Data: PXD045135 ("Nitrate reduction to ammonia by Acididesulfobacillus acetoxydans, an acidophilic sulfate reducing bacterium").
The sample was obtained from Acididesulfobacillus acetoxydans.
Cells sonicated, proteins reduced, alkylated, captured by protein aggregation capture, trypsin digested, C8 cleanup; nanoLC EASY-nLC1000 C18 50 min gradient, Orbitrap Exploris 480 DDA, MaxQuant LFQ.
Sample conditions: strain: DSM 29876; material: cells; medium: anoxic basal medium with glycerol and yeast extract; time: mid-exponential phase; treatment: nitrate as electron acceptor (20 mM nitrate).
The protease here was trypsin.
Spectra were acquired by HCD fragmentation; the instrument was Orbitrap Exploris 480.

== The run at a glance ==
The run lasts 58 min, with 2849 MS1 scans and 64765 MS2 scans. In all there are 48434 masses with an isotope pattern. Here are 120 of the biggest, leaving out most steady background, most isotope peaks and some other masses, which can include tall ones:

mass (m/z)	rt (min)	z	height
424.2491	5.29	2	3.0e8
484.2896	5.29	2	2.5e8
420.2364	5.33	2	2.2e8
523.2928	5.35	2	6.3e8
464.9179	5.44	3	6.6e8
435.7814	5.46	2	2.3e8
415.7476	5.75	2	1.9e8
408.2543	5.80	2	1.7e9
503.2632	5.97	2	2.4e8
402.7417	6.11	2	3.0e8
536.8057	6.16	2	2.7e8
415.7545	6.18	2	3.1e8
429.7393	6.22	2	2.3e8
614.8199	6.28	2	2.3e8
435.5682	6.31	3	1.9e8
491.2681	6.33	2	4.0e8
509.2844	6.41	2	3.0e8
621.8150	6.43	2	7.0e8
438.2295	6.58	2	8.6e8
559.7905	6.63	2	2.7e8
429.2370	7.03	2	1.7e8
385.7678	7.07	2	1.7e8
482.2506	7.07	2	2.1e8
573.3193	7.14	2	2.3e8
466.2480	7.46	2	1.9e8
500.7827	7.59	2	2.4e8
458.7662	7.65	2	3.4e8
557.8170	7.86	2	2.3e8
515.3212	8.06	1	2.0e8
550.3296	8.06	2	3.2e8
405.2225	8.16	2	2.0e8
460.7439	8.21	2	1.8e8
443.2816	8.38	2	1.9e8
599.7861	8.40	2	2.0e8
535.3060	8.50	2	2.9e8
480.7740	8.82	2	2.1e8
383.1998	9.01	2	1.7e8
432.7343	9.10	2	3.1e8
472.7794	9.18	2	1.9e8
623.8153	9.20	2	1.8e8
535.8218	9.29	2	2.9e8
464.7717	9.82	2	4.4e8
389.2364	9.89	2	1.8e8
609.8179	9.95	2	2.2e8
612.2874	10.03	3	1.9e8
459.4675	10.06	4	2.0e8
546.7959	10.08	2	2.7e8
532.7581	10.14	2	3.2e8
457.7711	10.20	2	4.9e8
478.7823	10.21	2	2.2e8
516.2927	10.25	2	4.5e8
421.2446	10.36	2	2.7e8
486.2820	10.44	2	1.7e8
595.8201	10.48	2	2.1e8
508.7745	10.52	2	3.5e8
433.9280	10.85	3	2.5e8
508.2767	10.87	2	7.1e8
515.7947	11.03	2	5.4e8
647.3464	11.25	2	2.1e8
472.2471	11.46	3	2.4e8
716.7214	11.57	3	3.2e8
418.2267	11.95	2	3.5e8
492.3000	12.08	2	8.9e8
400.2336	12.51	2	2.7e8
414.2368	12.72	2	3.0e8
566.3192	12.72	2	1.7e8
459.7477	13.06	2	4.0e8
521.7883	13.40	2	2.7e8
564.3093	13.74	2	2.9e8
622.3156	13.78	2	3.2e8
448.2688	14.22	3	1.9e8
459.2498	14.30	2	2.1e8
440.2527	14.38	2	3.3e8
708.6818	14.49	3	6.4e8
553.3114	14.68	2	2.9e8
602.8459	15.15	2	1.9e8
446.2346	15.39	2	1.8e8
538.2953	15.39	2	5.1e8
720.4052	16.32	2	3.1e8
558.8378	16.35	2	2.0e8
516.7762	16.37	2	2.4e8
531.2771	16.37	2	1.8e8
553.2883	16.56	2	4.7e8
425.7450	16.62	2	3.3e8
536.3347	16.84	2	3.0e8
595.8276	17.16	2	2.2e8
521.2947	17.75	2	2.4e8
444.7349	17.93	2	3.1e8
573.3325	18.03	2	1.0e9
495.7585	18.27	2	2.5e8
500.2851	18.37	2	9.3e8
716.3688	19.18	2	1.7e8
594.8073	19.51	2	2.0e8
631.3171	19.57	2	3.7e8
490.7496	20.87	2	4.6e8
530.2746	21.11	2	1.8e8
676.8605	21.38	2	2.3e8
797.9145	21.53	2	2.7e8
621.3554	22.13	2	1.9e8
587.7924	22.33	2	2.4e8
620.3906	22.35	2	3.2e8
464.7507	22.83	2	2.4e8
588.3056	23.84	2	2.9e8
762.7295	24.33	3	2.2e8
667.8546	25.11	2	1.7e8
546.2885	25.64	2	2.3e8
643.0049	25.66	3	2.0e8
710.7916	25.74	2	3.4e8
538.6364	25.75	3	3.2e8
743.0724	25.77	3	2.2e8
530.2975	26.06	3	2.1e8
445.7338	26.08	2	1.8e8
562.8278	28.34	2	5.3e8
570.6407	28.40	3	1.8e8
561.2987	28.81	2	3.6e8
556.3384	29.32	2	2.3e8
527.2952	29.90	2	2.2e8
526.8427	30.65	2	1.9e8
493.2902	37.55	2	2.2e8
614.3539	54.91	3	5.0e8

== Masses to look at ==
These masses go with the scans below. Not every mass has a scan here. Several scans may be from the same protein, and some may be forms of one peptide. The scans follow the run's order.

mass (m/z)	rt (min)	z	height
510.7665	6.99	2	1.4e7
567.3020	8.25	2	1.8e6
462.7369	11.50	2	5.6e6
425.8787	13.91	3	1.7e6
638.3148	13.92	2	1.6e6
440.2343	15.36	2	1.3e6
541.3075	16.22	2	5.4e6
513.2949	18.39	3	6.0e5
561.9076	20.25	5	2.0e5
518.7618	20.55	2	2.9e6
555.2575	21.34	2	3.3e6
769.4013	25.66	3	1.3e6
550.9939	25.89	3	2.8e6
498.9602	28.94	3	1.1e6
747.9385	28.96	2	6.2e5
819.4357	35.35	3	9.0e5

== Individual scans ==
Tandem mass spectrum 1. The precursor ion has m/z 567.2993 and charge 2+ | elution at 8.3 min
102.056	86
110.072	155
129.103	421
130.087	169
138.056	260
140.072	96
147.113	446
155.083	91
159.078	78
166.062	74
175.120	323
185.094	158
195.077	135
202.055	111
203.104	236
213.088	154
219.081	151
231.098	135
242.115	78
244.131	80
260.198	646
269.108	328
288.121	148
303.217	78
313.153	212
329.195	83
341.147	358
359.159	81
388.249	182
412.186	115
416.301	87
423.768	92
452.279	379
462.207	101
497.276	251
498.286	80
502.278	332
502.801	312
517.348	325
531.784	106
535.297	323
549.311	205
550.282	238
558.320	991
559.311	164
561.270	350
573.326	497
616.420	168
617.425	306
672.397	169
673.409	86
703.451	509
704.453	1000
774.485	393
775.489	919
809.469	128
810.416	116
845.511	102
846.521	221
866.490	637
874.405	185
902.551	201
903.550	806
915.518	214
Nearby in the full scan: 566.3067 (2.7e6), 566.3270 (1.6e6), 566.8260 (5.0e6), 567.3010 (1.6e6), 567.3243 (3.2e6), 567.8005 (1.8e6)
Likeliest peptide: AM[+15.9949]DKVPTDIK
Conf.: very high
Protein: Molybdate/tungstate-binding protein WtpA (DEACI_1418, A0A8S0X4U6)
Fragment ions:
* 260.198 = y2
* 573.326 = y5
* 147.113 = y1
* 129.103 = y1-H2O
* 561.270 = b5
* 497.276 = b5-CH4SO
* 915.518 = y8
* 874.405 = b8
* 672.397 = y6
* 130.087 = y1-NH3
* 219.081 = b2
* 531.784 = y9++
* 462.207 = b4
* 155.083 = b2-CH4SO
Probably mixed in: ETGAASVTLKR/2 at m/z 566.82, with y1 175.120, b2 231.098, b3 288.121, y2 303.217, b4 359.159, y3 416.301, y4 517.348, y5 616.420, y6 703.451, y7 774.485, y9 902.551

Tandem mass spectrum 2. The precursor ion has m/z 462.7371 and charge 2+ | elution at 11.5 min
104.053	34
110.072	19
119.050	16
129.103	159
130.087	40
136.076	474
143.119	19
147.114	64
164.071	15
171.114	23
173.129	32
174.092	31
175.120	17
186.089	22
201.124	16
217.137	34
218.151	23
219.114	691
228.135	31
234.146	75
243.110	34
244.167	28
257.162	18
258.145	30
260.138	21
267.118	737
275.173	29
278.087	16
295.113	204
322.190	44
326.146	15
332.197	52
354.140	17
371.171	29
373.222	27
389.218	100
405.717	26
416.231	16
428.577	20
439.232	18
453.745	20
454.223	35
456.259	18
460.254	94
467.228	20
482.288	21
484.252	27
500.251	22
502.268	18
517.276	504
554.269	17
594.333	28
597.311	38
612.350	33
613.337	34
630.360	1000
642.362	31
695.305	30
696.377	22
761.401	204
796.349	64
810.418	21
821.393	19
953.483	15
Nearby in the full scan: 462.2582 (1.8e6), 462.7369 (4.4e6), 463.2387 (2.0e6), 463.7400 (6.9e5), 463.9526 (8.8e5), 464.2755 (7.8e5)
Likeliest peptide: YMLGAGGQK
Conf.: very high
Protein: Molybdate/tungstate-binding protein WtpA (DEACI_1418, A0A8S0X4U6)
Fragment ions:
* 630.360 = y7
* 267.118 = a2
* 517.276 = y6
* 136.076 = Y immonium
* 761.401 = y8
* 295.113 = b2
* 129.103 = y1-H2O
* 389.218 = y4
* 460.254 = y5
* 147.114 = y1
* 332.197 = y3
* 130.087 = y1-NH3
* 454.223 = precursor-NH3++
* 243.110 = GGQ internal
* 104.053 = M immonium
* 613.337 = y7-NH3
* 258.145 = y2-NH3
* 275.173 = y2
* 171.114 = LG internal
* 500.251 = y6-NH3
* 186.089 = GQ internal
* 143.119 = LG-CO internal
* 257.162 = y2-H2O

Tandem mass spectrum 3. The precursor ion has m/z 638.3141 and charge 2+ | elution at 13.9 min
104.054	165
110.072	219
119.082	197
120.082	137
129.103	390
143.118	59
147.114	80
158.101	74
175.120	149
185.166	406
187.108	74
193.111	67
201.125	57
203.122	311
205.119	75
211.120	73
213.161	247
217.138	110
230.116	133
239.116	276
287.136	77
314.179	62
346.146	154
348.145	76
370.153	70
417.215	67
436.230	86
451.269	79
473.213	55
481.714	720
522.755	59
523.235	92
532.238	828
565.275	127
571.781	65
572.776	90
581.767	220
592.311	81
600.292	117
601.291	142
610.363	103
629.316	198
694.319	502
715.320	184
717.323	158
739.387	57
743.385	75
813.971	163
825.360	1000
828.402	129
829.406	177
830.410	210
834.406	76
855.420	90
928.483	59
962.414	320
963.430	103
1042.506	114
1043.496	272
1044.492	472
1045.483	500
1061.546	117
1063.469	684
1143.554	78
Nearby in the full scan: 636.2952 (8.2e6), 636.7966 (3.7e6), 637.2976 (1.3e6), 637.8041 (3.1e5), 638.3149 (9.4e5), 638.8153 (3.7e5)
Likeliest peptide: IVTHMEEFNR
Conf.: very high
Protein: DNA repair protein RadA (DEACI_0693, A0A8S0WLK2)
Fragment ions:
* 825.360 = y6
* 532.238 = y8++
* 481.714 = y7++
* 1063.469 = y8
* 694.319 = y5
* 185.166 = a2
* 962.414 = y7
* 239.116 = TH internal
* 213.161 = b2
* 581.767 = y9++
* 110.072 = H immonium
* 104.054 = M immonium
* 175.120 = y1
* 120.082 = F immonium
* 565.275 = y4
* 523.235 = y8-H2O++
* 436.230 = y3
* 451.269 = b4
* 211.120 = TH-CO internal
* 201.125 = VT internal

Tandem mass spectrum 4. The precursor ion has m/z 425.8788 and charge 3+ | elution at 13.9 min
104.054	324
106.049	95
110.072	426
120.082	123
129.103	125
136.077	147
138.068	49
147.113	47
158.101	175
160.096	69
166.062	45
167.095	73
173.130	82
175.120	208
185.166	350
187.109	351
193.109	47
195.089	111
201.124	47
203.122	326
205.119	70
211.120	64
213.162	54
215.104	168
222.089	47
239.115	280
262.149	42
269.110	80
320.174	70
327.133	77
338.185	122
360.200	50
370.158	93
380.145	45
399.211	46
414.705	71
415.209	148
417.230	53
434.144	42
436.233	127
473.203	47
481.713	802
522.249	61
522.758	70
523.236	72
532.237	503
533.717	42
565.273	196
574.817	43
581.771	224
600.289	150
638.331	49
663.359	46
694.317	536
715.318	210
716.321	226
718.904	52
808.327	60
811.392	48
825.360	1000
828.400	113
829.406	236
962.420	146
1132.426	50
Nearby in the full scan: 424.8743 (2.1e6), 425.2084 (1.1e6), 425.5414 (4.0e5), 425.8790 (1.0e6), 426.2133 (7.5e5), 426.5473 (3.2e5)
Same neutral mass as scan 3, in a different charge state and at about the same time. The peaks in common include that scan's y3, y4, y5, y6, y7, y7++, y8++ and y9++.
Likeliest peptide: IVTHMEEFNR
Conf.: very high
Protein: DNA repair protein RadA (DEACI_0693, A0A8S0WLK2)
Fragment ions:
* 825.360 = y6
* 481.713 = y7++
* 694.317 = y5
* 532.237 = y8++
* 110.072 = H immonium
* 185.166 = a2
* 104.054 = M immonium
* 239.115 = TH internal
* 581.771 = y9++
* 175.120 = y1
* 565.273 = y4
* 962.420 = y7
* 436.233 = y3
* 120.082 = F immonium
* 338.185 = VTH internal
* 370.158 = THM internal
* 173.130 = VT-CO internal
* 269.110 = HM internal
* 523.236 = y8-H2O++
* 320.174 = VTH-H2O internal
* 211.120 = TH-CO internal
* 808.327 = y6-NH3
* 213.162 = b2
* 201.124 = VT internal
* 473.203 = y7-NH3++
Probably mixed in: MVDVLDSNHSR/3 at m/z 424.87, with y3 399.211, y5 600.289, y6 715.318, y7 828.400

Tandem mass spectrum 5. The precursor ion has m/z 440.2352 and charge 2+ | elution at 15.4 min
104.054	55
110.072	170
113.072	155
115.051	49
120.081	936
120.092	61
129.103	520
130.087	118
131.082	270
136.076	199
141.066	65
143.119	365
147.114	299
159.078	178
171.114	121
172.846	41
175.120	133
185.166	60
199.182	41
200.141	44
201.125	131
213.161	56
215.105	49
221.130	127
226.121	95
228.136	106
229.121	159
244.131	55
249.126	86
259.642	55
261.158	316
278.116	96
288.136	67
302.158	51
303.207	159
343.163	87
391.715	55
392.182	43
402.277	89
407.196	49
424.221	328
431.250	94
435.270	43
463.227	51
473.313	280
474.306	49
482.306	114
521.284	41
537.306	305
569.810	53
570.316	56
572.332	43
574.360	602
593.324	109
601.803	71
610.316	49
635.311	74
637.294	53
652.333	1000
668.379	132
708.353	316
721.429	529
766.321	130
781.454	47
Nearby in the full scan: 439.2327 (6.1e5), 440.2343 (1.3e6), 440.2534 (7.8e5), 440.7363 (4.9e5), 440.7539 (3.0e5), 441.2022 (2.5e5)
Likeliest peptide: GGIDLYNK
Conf.: very high
Protein: DNA repair protein RadA (DEACI_0693, A0A8S0WLK2)
Fragment ions:
* 652.333 = y5
* 129.103 = y1-H2O
* 424.221 = y3
* 261.158 = y2
* 537.306 = y4
* 147.114 = y1
* 136.076 = Y immonium
* 130.087 = y1-NH3
* 228.136 = b3
* 343.163 = b4
* 635.311 = y5-NH3
* 244.131 = y2-NH3
* 115.051 = b2
* 407.196 = y3-NH3
* 200.141 = a3
* 392.182 = DLY internal
Probably mixed in: GTFTAVGVK/2 at m/z 440.25, with b2 159.078, y3 303.207, y5 473.313, y6 574.360, y7 721.429

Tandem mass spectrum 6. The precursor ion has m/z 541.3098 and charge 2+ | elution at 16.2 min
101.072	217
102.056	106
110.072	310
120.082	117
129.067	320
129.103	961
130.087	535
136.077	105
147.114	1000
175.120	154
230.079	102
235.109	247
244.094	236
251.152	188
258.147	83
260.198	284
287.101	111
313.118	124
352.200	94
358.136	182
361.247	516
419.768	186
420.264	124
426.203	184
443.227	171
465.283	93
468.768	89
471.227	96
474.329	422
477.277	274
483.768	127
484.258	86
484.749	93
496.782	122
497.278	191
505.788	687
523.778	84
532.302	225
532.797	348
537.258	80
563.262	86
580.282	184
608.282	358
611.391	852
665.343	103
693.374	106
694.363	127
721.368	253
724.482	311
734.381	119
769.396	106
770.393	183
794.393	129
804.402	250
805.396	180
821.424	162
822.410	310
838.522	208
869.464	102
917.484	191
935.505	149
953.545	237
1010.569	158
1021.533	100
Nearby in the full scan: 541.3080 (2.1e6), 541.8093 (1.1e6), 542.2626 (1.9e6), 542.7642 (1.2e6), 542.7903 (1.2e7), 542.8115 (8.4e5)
Likeliest peptide: AGDNLHLTLK
Conf.: very high
Protein: RNA 2',3'-cyclic phosphodiesterase (DEACI_0345, A0A8S0X6E8)
Fragment ions:
* 147.114 = y1
* 129.103 = y1-H2O
* 611.391 = y5
* 505.788 = y9++
* 130.087 = y1-NH3
* 361.247 = y3
* 474.329 = y4
* 608.282 = b6
* 532.797 = precursor-NH3++
* 129.067 = b2
* 724.482 = y6
* 822.410 = b8
* 110.072 = H immonium
* 260.198 = y2
* 477.277 = y8++
* 721.368 = b7
* 804.402 = b8-H2O
* 953.545 = y8
* 244.094 = b3
* 532.302 = precursor-H2O++
* 101.072 = a2
* 838.522 = y7
* 917.484 = b9-H2O
* 497.278 = y9-NH3++
* 251.152 = LH internal
* 419.768 = y7++
* 358.136 = b4
* 805.396 = b8-NH3
* 443.227 = a5
* 1010.569 = y9
* 935.505 = b9
* 496.782 = y9-H2O++
* 287.101 = GDN internal
* 693.374 = a7
* 230.079 = DN internal
* 471.227 = b5
* 352.200 = HLT internal
* 465.283 = LHLT internal
* 468.768 = y8-NH3++

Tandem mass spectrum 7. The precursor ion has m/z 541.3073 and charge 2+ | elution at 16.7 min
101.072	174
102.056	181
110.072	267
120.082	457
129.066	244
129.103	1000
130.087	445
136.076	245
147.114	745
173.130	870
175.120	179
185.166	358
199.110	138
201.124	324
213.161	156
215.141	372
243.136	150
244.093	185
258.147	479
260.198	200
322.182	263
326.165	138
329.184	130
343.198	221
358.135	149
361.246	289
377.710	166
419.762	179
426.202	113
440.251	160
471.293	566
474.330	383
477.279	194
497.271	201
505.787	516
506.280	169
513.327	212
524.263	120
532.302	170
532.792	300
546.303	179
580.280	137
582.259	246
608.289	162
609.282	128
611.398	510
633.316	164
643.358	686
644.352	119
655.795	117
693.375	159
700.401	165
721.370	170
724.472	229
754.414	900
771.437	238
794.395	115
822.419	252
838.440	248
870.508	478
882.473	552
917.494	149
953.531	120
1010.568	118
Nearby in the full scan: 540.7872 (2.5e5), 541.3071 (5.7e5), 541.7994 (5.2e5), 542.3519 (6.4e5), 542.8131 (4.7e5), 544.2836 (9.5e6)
The same precursor as scan 6. The peaks in common include that scan's y3, y4, y5, y6, y7++, y8++, y9 and y9++.
Likeliest peptide: AGDNLHLTLK
Conf.: very high
Protein: RNA 2',3'-cyclic phosphodiesterase (DEACI_0345, A0A8S0X6E8)
Fragment ions:
* 129.103 = y1-H2O
* 147.114 = y1
* 505.787 = y9++
* 611.398 = y5
* 130.087 = y1-NH3
* 474.330 = y4
* 532.792 = precursor-NH3++
* 361.246 = y3
* 110.072 = H immonium
* 822.419 = b8
* 129.066 = b2
* 724.472 = y6
* 497.271 = y9-NH3++
* 260.198 = y2
* 477.279 = y8++
* 244.093 = b3
* 419.762 = y7++
* 101.072 = a2
* 721.370 = b7
* 532.302 = precursor-H2O++
* 608.289 = b6
* 693.375 = a7
* 358.135 = b4
* 917.494 = b9-H2O
* 1010.568 = y9

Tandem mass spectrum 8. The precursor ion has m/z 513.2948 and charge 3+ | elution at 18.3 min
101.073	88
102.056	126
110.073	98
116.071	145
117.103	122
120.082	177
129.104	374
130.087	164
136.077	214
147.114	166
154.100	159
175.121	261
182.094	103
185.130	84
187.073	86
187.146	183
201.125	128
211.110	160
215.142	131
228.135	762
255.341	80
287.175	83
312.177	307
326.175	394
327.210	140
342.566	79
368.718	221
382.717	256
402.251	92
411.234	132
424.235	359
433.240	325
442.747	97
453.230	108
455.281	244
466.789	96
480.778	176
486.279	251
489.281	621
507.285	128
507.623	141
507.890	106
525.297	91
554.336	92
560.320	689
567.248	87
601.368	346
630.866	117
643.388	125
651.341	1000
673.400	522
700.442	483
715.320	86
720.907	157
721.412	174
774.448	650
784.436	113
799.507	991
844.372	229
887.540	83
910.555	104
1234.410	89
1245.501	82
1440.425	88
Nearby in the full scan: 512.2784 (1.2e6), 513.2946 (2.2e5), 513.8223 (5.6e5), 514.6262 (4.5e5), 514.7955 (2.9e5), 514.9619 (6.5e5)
Likeliest peptide: PYRPHITLASGGIR
Conf.: very high
Protein: RNA 2',3'-cyclic phosphodiesterase (DEACI_0345, A0A8S0X6E8)
Fragment ions:
* 651.341 = b5
* 228.135 = GGI internal
* 560.320 = y6
* 774.448 = y8
* 489.281 = y5
* 673.400 = y7
* 326.175 = b5++
* 424.235 = b7-H2O++
* 433.240 = b7++
* 175.121 = y1
* 382.717 = b6++
* 136.077 = Y immonium
* 187.146 = IT-CO internal
* 480.778 = b8-H2O++
* 721.412 = y13++ isotope
* 720.907 = y13++
* 507.623 = precursor-NH3+++
* 215.142 = IT internal
* 507.285 = precursor-H2O+++
* 630.866 = y12-NH3++
* 110.073 = H immonium
* 402.251 = y4
* 525.297 = b9++
* 185.130 = LA internal
* 887.540 = y9

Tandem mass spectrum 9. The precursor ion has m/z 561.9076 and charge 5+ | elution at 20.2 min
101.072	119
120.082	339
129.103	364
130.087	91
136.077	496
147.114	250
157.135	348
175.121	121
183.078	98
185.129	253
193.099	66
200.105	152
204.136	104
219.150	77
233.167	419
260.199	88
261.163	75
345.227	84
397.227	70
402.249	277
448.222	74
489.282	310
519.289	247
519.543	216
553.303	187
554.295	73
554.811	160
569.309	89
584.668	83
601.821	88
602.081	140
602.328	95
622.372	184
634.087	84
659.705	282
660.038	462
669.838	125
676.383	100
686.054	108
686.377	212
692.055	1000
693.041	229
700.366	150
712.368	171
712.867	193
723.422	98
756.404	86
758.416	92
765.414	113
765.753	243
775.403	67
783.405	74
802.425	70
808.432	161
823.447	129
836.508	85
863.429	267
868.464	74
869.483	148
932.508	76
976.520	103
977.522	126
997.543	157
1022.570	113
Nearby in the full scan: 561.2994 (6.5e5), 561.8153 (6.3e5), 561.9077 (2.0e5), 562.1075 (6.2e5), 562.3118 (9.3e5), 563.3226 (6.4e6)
Relative to scan 8, the neutral mass is about 1267.64 Da heavier. Shared peaks include that scan's y1, y4 and y5.
Likeliest peptide: ALAQQGYPPEGRPYRPHITLASGGIR
Conf.: high
Protein: RNA 2',3'-cyclic phosphodiesterase (DEACI_0345, A0A8S0X6E8)
Fragment ions:
* 692.055 = y19+++
* 136.077 = Y immonium
* 660.038 = y18+++ isotope
* 157.135 = a2
* 489.282 = y5
* 659.705 = y18+++
* 402.249 = y4
* 185.129 = b2
* 765.753 = y21+++ isotope
* 175.121 = y1
* 101.072 = Q immonium
* 765.414 = y21+++
* 569.309 = b6
* 345.227 = y3
Probably mixed in: FLSENAGELTPHQLK/3 at m/z 561.96, with y1 147.114, y2 260.199, b2 261.163, y5 622.372, y6 723.422, y7 836.508, y9 1022.570

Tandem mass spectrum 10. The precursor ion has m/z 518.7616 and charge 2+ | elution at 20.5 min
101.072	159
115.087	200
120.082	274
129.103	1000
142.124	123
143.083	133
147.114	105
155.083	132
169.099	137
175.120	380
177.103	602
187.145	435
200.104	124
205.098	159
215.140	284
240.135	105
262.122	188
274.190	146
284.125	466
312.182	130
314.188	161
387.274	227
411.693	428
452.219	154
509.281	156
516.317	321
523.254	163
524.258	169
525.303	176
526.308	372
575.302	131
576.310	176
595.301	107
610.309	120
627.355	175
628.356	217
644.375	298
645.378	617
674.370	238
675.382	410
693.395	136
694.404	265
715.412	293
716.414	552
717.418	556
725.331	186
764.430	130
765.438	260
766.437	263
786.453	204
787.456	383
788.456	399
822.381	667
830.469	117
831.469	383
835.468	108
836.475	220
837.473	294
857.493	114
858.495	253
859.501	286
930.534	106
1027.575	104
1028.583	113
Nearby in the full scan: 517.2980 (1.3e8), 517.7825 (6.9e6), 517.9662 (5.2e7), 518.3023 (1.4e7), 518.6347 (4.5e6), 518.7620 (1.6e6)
Likeliest peptide: ITPDNWYK
Conf.: high
Protein: Molybdate/tungstate-binding protein WtpA (DEACI_1418, A0A8S0X4U6)
Fragment ions:
* 129.103 = y1-H2O
* 822.381 = y6
* 187.145 = a2
* 411.693 = y6++
* 215.140 = b2
* 725.331 = y5
* 523.254 = b5-H2O
* 610.309 = y4
* 147.114 = y1
Probably mixed in: KIPGEPAAAAQELVR/3 at m/z 517.30, with y1 175.120, y2 274.190, y3 387.274, y4 516.317, b5 525.303, y5 644.375, b7 693.395, y6 715.412, b8 764.430, y7 786.453, b9 835.468, y8 857.493

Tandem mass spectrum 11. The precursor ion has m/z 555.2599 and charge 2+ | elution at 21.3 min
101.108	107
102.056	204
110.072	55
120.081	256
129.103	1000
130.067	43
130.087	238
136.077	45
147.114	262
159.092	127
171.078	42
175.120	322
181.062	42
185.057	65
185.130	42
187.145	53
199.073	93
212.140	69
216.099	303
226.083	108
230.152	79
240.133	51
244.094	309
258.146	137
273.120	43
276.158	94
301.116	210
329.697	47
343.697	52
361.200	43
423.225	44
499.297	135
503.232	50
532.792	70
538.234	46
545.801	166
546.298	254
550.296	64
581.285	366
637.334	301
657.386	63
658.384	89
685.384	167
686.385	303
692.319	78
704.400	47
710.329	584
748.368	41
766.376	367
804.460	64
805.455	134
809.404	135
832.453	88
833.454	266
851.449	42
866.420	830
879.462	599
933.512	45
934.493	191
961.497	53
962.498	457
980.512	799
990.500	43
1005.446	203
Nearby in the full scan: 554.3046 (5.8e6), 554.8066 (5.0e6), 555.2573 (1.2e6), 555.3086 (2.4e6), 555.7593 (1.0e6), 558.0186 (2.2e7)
Likeliest peptide: NEGVEGYWR
Conf.: very high
Protein: RNA 2',3'-cyclic phosphodiesterase (DEACI_0345, A0A8S0X6E8)
Fragment ions:
* 866.420 = y7
* 710.329 = y5
* 581.285 = y4
* 175.120 = y1
* 244.094 = b2
* 216.099 = a2
* 301.116 = b3
* 102.056 = E immonium
* 809.404 = y6
* 159.092 = W immonium
* 226.083 = b2-H2O
* 692.319 = y5-H2O
* 136.077 = Y immonium
* 361.200 = y2
* 273.120 = a3
Probably mixed in: TRLQWFEK/2 at m/z 554.30, with y1 147.114, y2 276.158, y3 423.225, b5 685.384, b6 832.453, b7 961.497

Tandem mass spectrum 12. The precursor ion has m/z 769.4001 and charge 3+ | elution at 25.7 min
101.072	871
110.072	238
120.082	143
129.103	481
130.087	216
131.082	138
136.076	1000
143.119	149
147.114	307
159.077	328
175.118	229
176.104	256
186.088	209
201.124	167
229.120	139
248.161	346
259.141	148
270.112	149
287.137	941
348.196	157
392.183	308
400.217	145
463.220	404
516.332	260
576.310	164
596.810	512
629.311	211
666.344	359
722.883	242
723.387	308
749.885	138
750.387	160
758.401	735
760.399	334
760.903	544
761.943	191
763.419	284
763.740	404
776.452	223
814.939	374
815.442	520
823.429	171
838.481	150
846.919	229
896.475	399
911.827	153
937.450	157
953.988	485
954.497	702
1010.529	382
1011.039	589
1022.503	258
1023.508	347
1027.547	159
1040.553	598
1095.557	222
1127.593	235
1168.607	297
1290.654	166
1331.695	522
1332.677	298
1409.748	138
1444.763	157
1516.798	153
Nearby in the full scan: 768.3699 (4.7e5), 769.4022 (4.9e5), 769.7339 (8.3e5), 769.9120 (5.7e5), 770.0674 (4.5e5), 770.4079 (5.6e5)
Likeliest peptide: TGQIDYLAIYQSDAKQNHLK
Conf.: very high
Protein: Molybdate/tungstate-binding protein WtpA (DEACI_1418, A0A8S0X4U6)
Fragment ions:
* 136.076 = Y immonium
* 287.137 = b3
* 101.072 = Q immonium
* 758.401 = y13++
* 954.497 = y16++ isotope
* 1040.553 = y9
* 1011.039 = y17++ isotope
* 1331.695 = y11
* 815.442 = y14++ isotope
* 953.988 = y16++
* 129.103 = y1-H2O
* 463.220 = DYLA internal
* 896.475 = y15++
* 1010.529 = y17++
* 814.939 = y14++
* 666.344 = y11++
* 1023.508 = y9-NH3
* 159.077 = b2
* 723.387 = y12++ isotope
* 392.183 = IDY internal
* 147.114 = y1
* 1168.607 = y10
* 722.883 = y12++
* 110.072 = H immonium
* 130.087 = y1-NH3
* 186.088 = GQ internal
* 201.124 = ID-CO internal
* 750.387 = y13-NH3++ isotope
* 1444.763 = y12
* 838.481 = y7
* 270.112 = b3-NH3
* 259.141 = a3
* 400.217 = b4
* 229.120 = ID internal
* 749.885 = y13-NH3++
* 131.082 = a2

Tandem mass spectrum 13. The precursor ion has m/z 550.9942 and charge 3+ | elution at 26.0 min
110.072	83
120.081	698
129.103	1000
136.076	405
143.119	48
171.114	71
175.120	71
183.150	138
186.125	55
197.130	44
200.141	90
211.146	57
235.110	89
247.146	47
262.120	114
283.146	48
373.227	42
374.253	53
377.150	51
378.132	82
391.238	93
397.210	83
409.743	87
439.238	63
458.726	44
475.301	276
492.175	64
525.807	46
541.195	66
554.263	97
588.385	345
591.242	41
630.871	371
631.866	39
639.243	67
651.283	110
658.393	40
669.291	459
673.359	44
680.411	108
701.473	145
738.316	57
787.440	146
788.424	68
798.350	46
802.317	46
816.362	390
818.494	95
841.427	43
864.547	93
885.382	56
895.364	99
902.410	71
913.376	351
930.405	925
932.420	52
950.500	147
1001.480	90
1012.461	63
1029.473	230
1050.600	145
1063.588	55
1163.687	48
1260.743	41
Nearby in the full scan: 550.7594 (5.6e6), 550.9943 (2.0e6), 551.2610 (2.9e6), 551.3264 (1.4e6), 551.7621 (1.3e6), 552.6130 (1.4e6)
Likeliest peptide: KYVPLGEYLLTAKR
Conf.: very high
Protein: RNA 2',3'-cyclic phosphodiesterase (DEACI_0345, A0A8S0X6E8)
Fragment ions:
* 136.076 = Y immonium
* 630.871 = y11++
* 588.385 = y5
* 475.301 = y4
* 950.500 = b8
* 787.440 = b7
* 1050.600 = y9
* 701.473 = y6
* 680.411 = y12++
* 864.547 = y7
* 391.238 = b3
* 397.210 = PLGE internal
* 175.120 = y1
* 1063.588 = b9
* 374.253 = y3
* 1163.687 = y10
* 525.807 = y9++
* 673.359 = PLGEYL internal
* 373.227 = b3-H2O
* 1260.743 = y11
* 658.393 = b6

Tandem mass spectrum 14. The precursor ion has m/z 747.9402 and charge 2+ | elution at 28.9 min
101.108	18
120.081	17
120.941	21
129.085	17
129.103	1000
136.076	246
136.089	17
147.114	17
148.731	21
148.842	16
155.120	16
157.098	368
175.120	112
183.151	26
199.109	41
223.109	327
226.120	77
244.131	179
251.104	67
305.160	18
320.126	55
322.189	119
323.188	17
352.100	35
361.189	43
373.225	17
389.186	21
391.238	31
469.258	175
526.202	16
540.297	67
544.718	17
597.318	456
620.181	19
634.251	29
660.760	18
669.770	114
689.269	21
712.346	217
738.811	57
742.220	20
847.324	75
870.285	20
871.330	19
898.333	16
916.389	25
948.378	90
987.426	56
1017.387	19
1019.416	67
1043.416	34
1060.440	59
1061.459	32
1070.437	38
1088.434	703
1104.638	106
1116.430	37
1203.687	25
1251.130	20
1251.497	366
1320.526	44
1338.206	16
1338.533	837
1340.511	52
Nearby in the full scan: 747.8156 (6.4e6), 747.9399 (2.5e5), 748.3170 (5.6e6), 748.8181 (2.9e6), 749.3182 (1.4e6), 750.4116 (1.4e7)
Likeliest peptide: KYVPLGEYLLTAK
Conf.: high
Protein: RNA 2',3'-cyclic phosphodiesterase (DEACI_0345, A0A8S0X6E8)
Fragment ions:
* 129.103 = y1-H2O
* 136.076 = Y immonium
* 1104.638 = y10
* 391.238 = b3
* 1203.687 = y11
* 101.108 = a1
* 373.225 = b3-H2O
* 147.114 = y1

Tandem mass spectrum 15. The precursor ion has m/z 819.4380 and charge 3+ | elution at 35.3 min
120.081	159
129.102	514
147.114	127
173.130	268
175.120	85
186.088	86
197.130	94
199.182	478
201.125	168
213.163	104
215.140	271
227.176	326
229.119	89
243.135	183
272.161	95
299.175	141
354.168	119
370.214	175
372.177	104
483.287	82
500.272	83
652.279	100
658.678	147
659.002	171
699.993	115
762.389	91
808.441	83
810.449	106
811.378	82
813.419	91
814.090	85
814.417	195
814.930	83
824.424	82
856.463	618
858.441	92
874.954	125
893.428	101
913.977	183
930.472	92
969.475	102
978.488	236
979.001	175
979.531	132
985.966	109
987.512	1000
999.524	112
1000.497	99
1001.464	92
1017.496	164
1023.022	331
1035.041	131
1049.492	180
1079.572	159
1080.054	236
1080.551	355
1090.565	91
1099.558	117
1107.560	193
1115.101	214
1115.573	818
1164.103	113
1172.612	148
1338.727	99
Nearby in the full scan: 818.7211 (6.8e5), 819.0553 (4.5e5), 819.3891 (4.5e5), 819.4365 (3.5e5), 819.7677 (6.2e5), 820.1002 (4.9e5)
Likeliest peptide: ILANAPQTNMRDTETELLNALK
Conf.: high
Protein: Molybdate/tungstate-binding protein WtpA (DEACI_1418, A0A8S0X4U6)
Fragment ions:
* 987.512 = y17++
* 1115.573 = y20++
* 129.102 = y1-H2O
* 199.182 = a2
* 1080.551 = y19++ isotope
* 1023.022 = y18++
* 227.176 = b2
* 978.488 = y17-H2O++
* 1080.054 = y19++
* 979.001 = y17-NH3++
* 299.175 = LAN internal
* 147.114 = y1
* 874.954 = y15++
* 893.428 = b16++
* 930.472 = y16-NH3++
* 813.419 = precursor-H2O+++
* 483.287 = b5
* 824.424 = y14++

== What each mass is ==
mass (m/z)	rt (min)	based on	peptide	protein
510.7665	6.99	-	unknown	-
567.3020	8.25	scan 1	AM[+15.9949]DKVPTDIK	Molybdate/tungstate-binding protein WtpA (A0A8S0X4U6)
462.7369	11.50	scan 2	YMLGAGGQK	Molybdate/tungstate-binding protein WtpA (A0A8S0X4U6)
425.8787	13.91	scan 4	IVTHMEEFNR	DNA repair protein RadA (A0A8S0WLK2)
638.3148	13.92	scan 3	IVTHMEEFNR	DNA repair protein RadA (A0A8S0WLK2)
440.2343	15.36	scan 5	GGIDLYNK	DNA repair protein RadA (A0A8S0WLK2)
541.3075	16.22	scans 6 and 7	AGDNLHLTLK	RNA 2',3'-cyclic phosphodiesterase (A0A8S0X6E8)
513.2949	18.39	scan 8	PYRPHITLASGGIR	RNA 2',3'-cyclic phosphodiesterase (A0A8S0X6E8)
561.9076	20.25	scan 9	ALAQQGYPPEGRPYRPHITLASGGIR	RNA 2',3'-cyclic phosphodiesterase (A0A8S0X6E8)
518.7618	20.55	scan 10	ITPDNWYK	Molybdate/tungstate-binding protein WtpA (A0A8S0X4U6)
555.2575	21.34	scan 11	NEGVEGYWR	RNA 2',3'-cyclic phosphodiesterase (A0A8S0X6E8)
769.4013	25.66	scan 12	TGQIDYLAIYQSDAKQNHLK	Molybdate/tungstate-binding protein WtpA (A0A8S0X4U6)
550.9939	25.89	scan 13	KYVPLGEYLLTAKR	RNA 2',3'-cyclic phosphodiesterase (A0A8S0X6E8)
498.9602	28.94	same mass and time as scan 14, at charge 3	KYVPLGEYLLTAK	RNA 2',3'-cyclic phosphodiesterase (A0A8S0X6E8)
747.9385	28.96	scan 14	KYVPLGEYLLTAK	RNA 2',3'-cyclic phosphodiesterase (A0A8S0X6E8)
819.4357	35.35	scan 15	ILANAPQTNMRDTETELLNALK	Molybdate/tungstate-binding protein WtpA (A0A8S0X4U6)

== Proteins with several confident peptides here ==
- Scans 1, 2, 10, 12 and 15: 5 peptides of Molybdate/tungstate-binding protein WtpA (DEACI_1418, A0A8S0X4U6). These scans cover residues 125-133, 161-168, 211-252 and 335-344 of its 352 residues.
- Scans 3, 4 and 5: 2 peptides of DNA repair protein RadA (DEACI_0693, A0A8S0WLK2). These scans cover residues 187-196 and 466-473 of its 578 residues.
- Scans 6, 7, 8, 9, 11, 13 and 14: 6 peptides of RNA 2',3'-cyclic phosphodiesterase (DEACI_0345, A0A8S0X6E8). These scans cover residues 26-44, 109-134 and 167-180 of its 183 residues.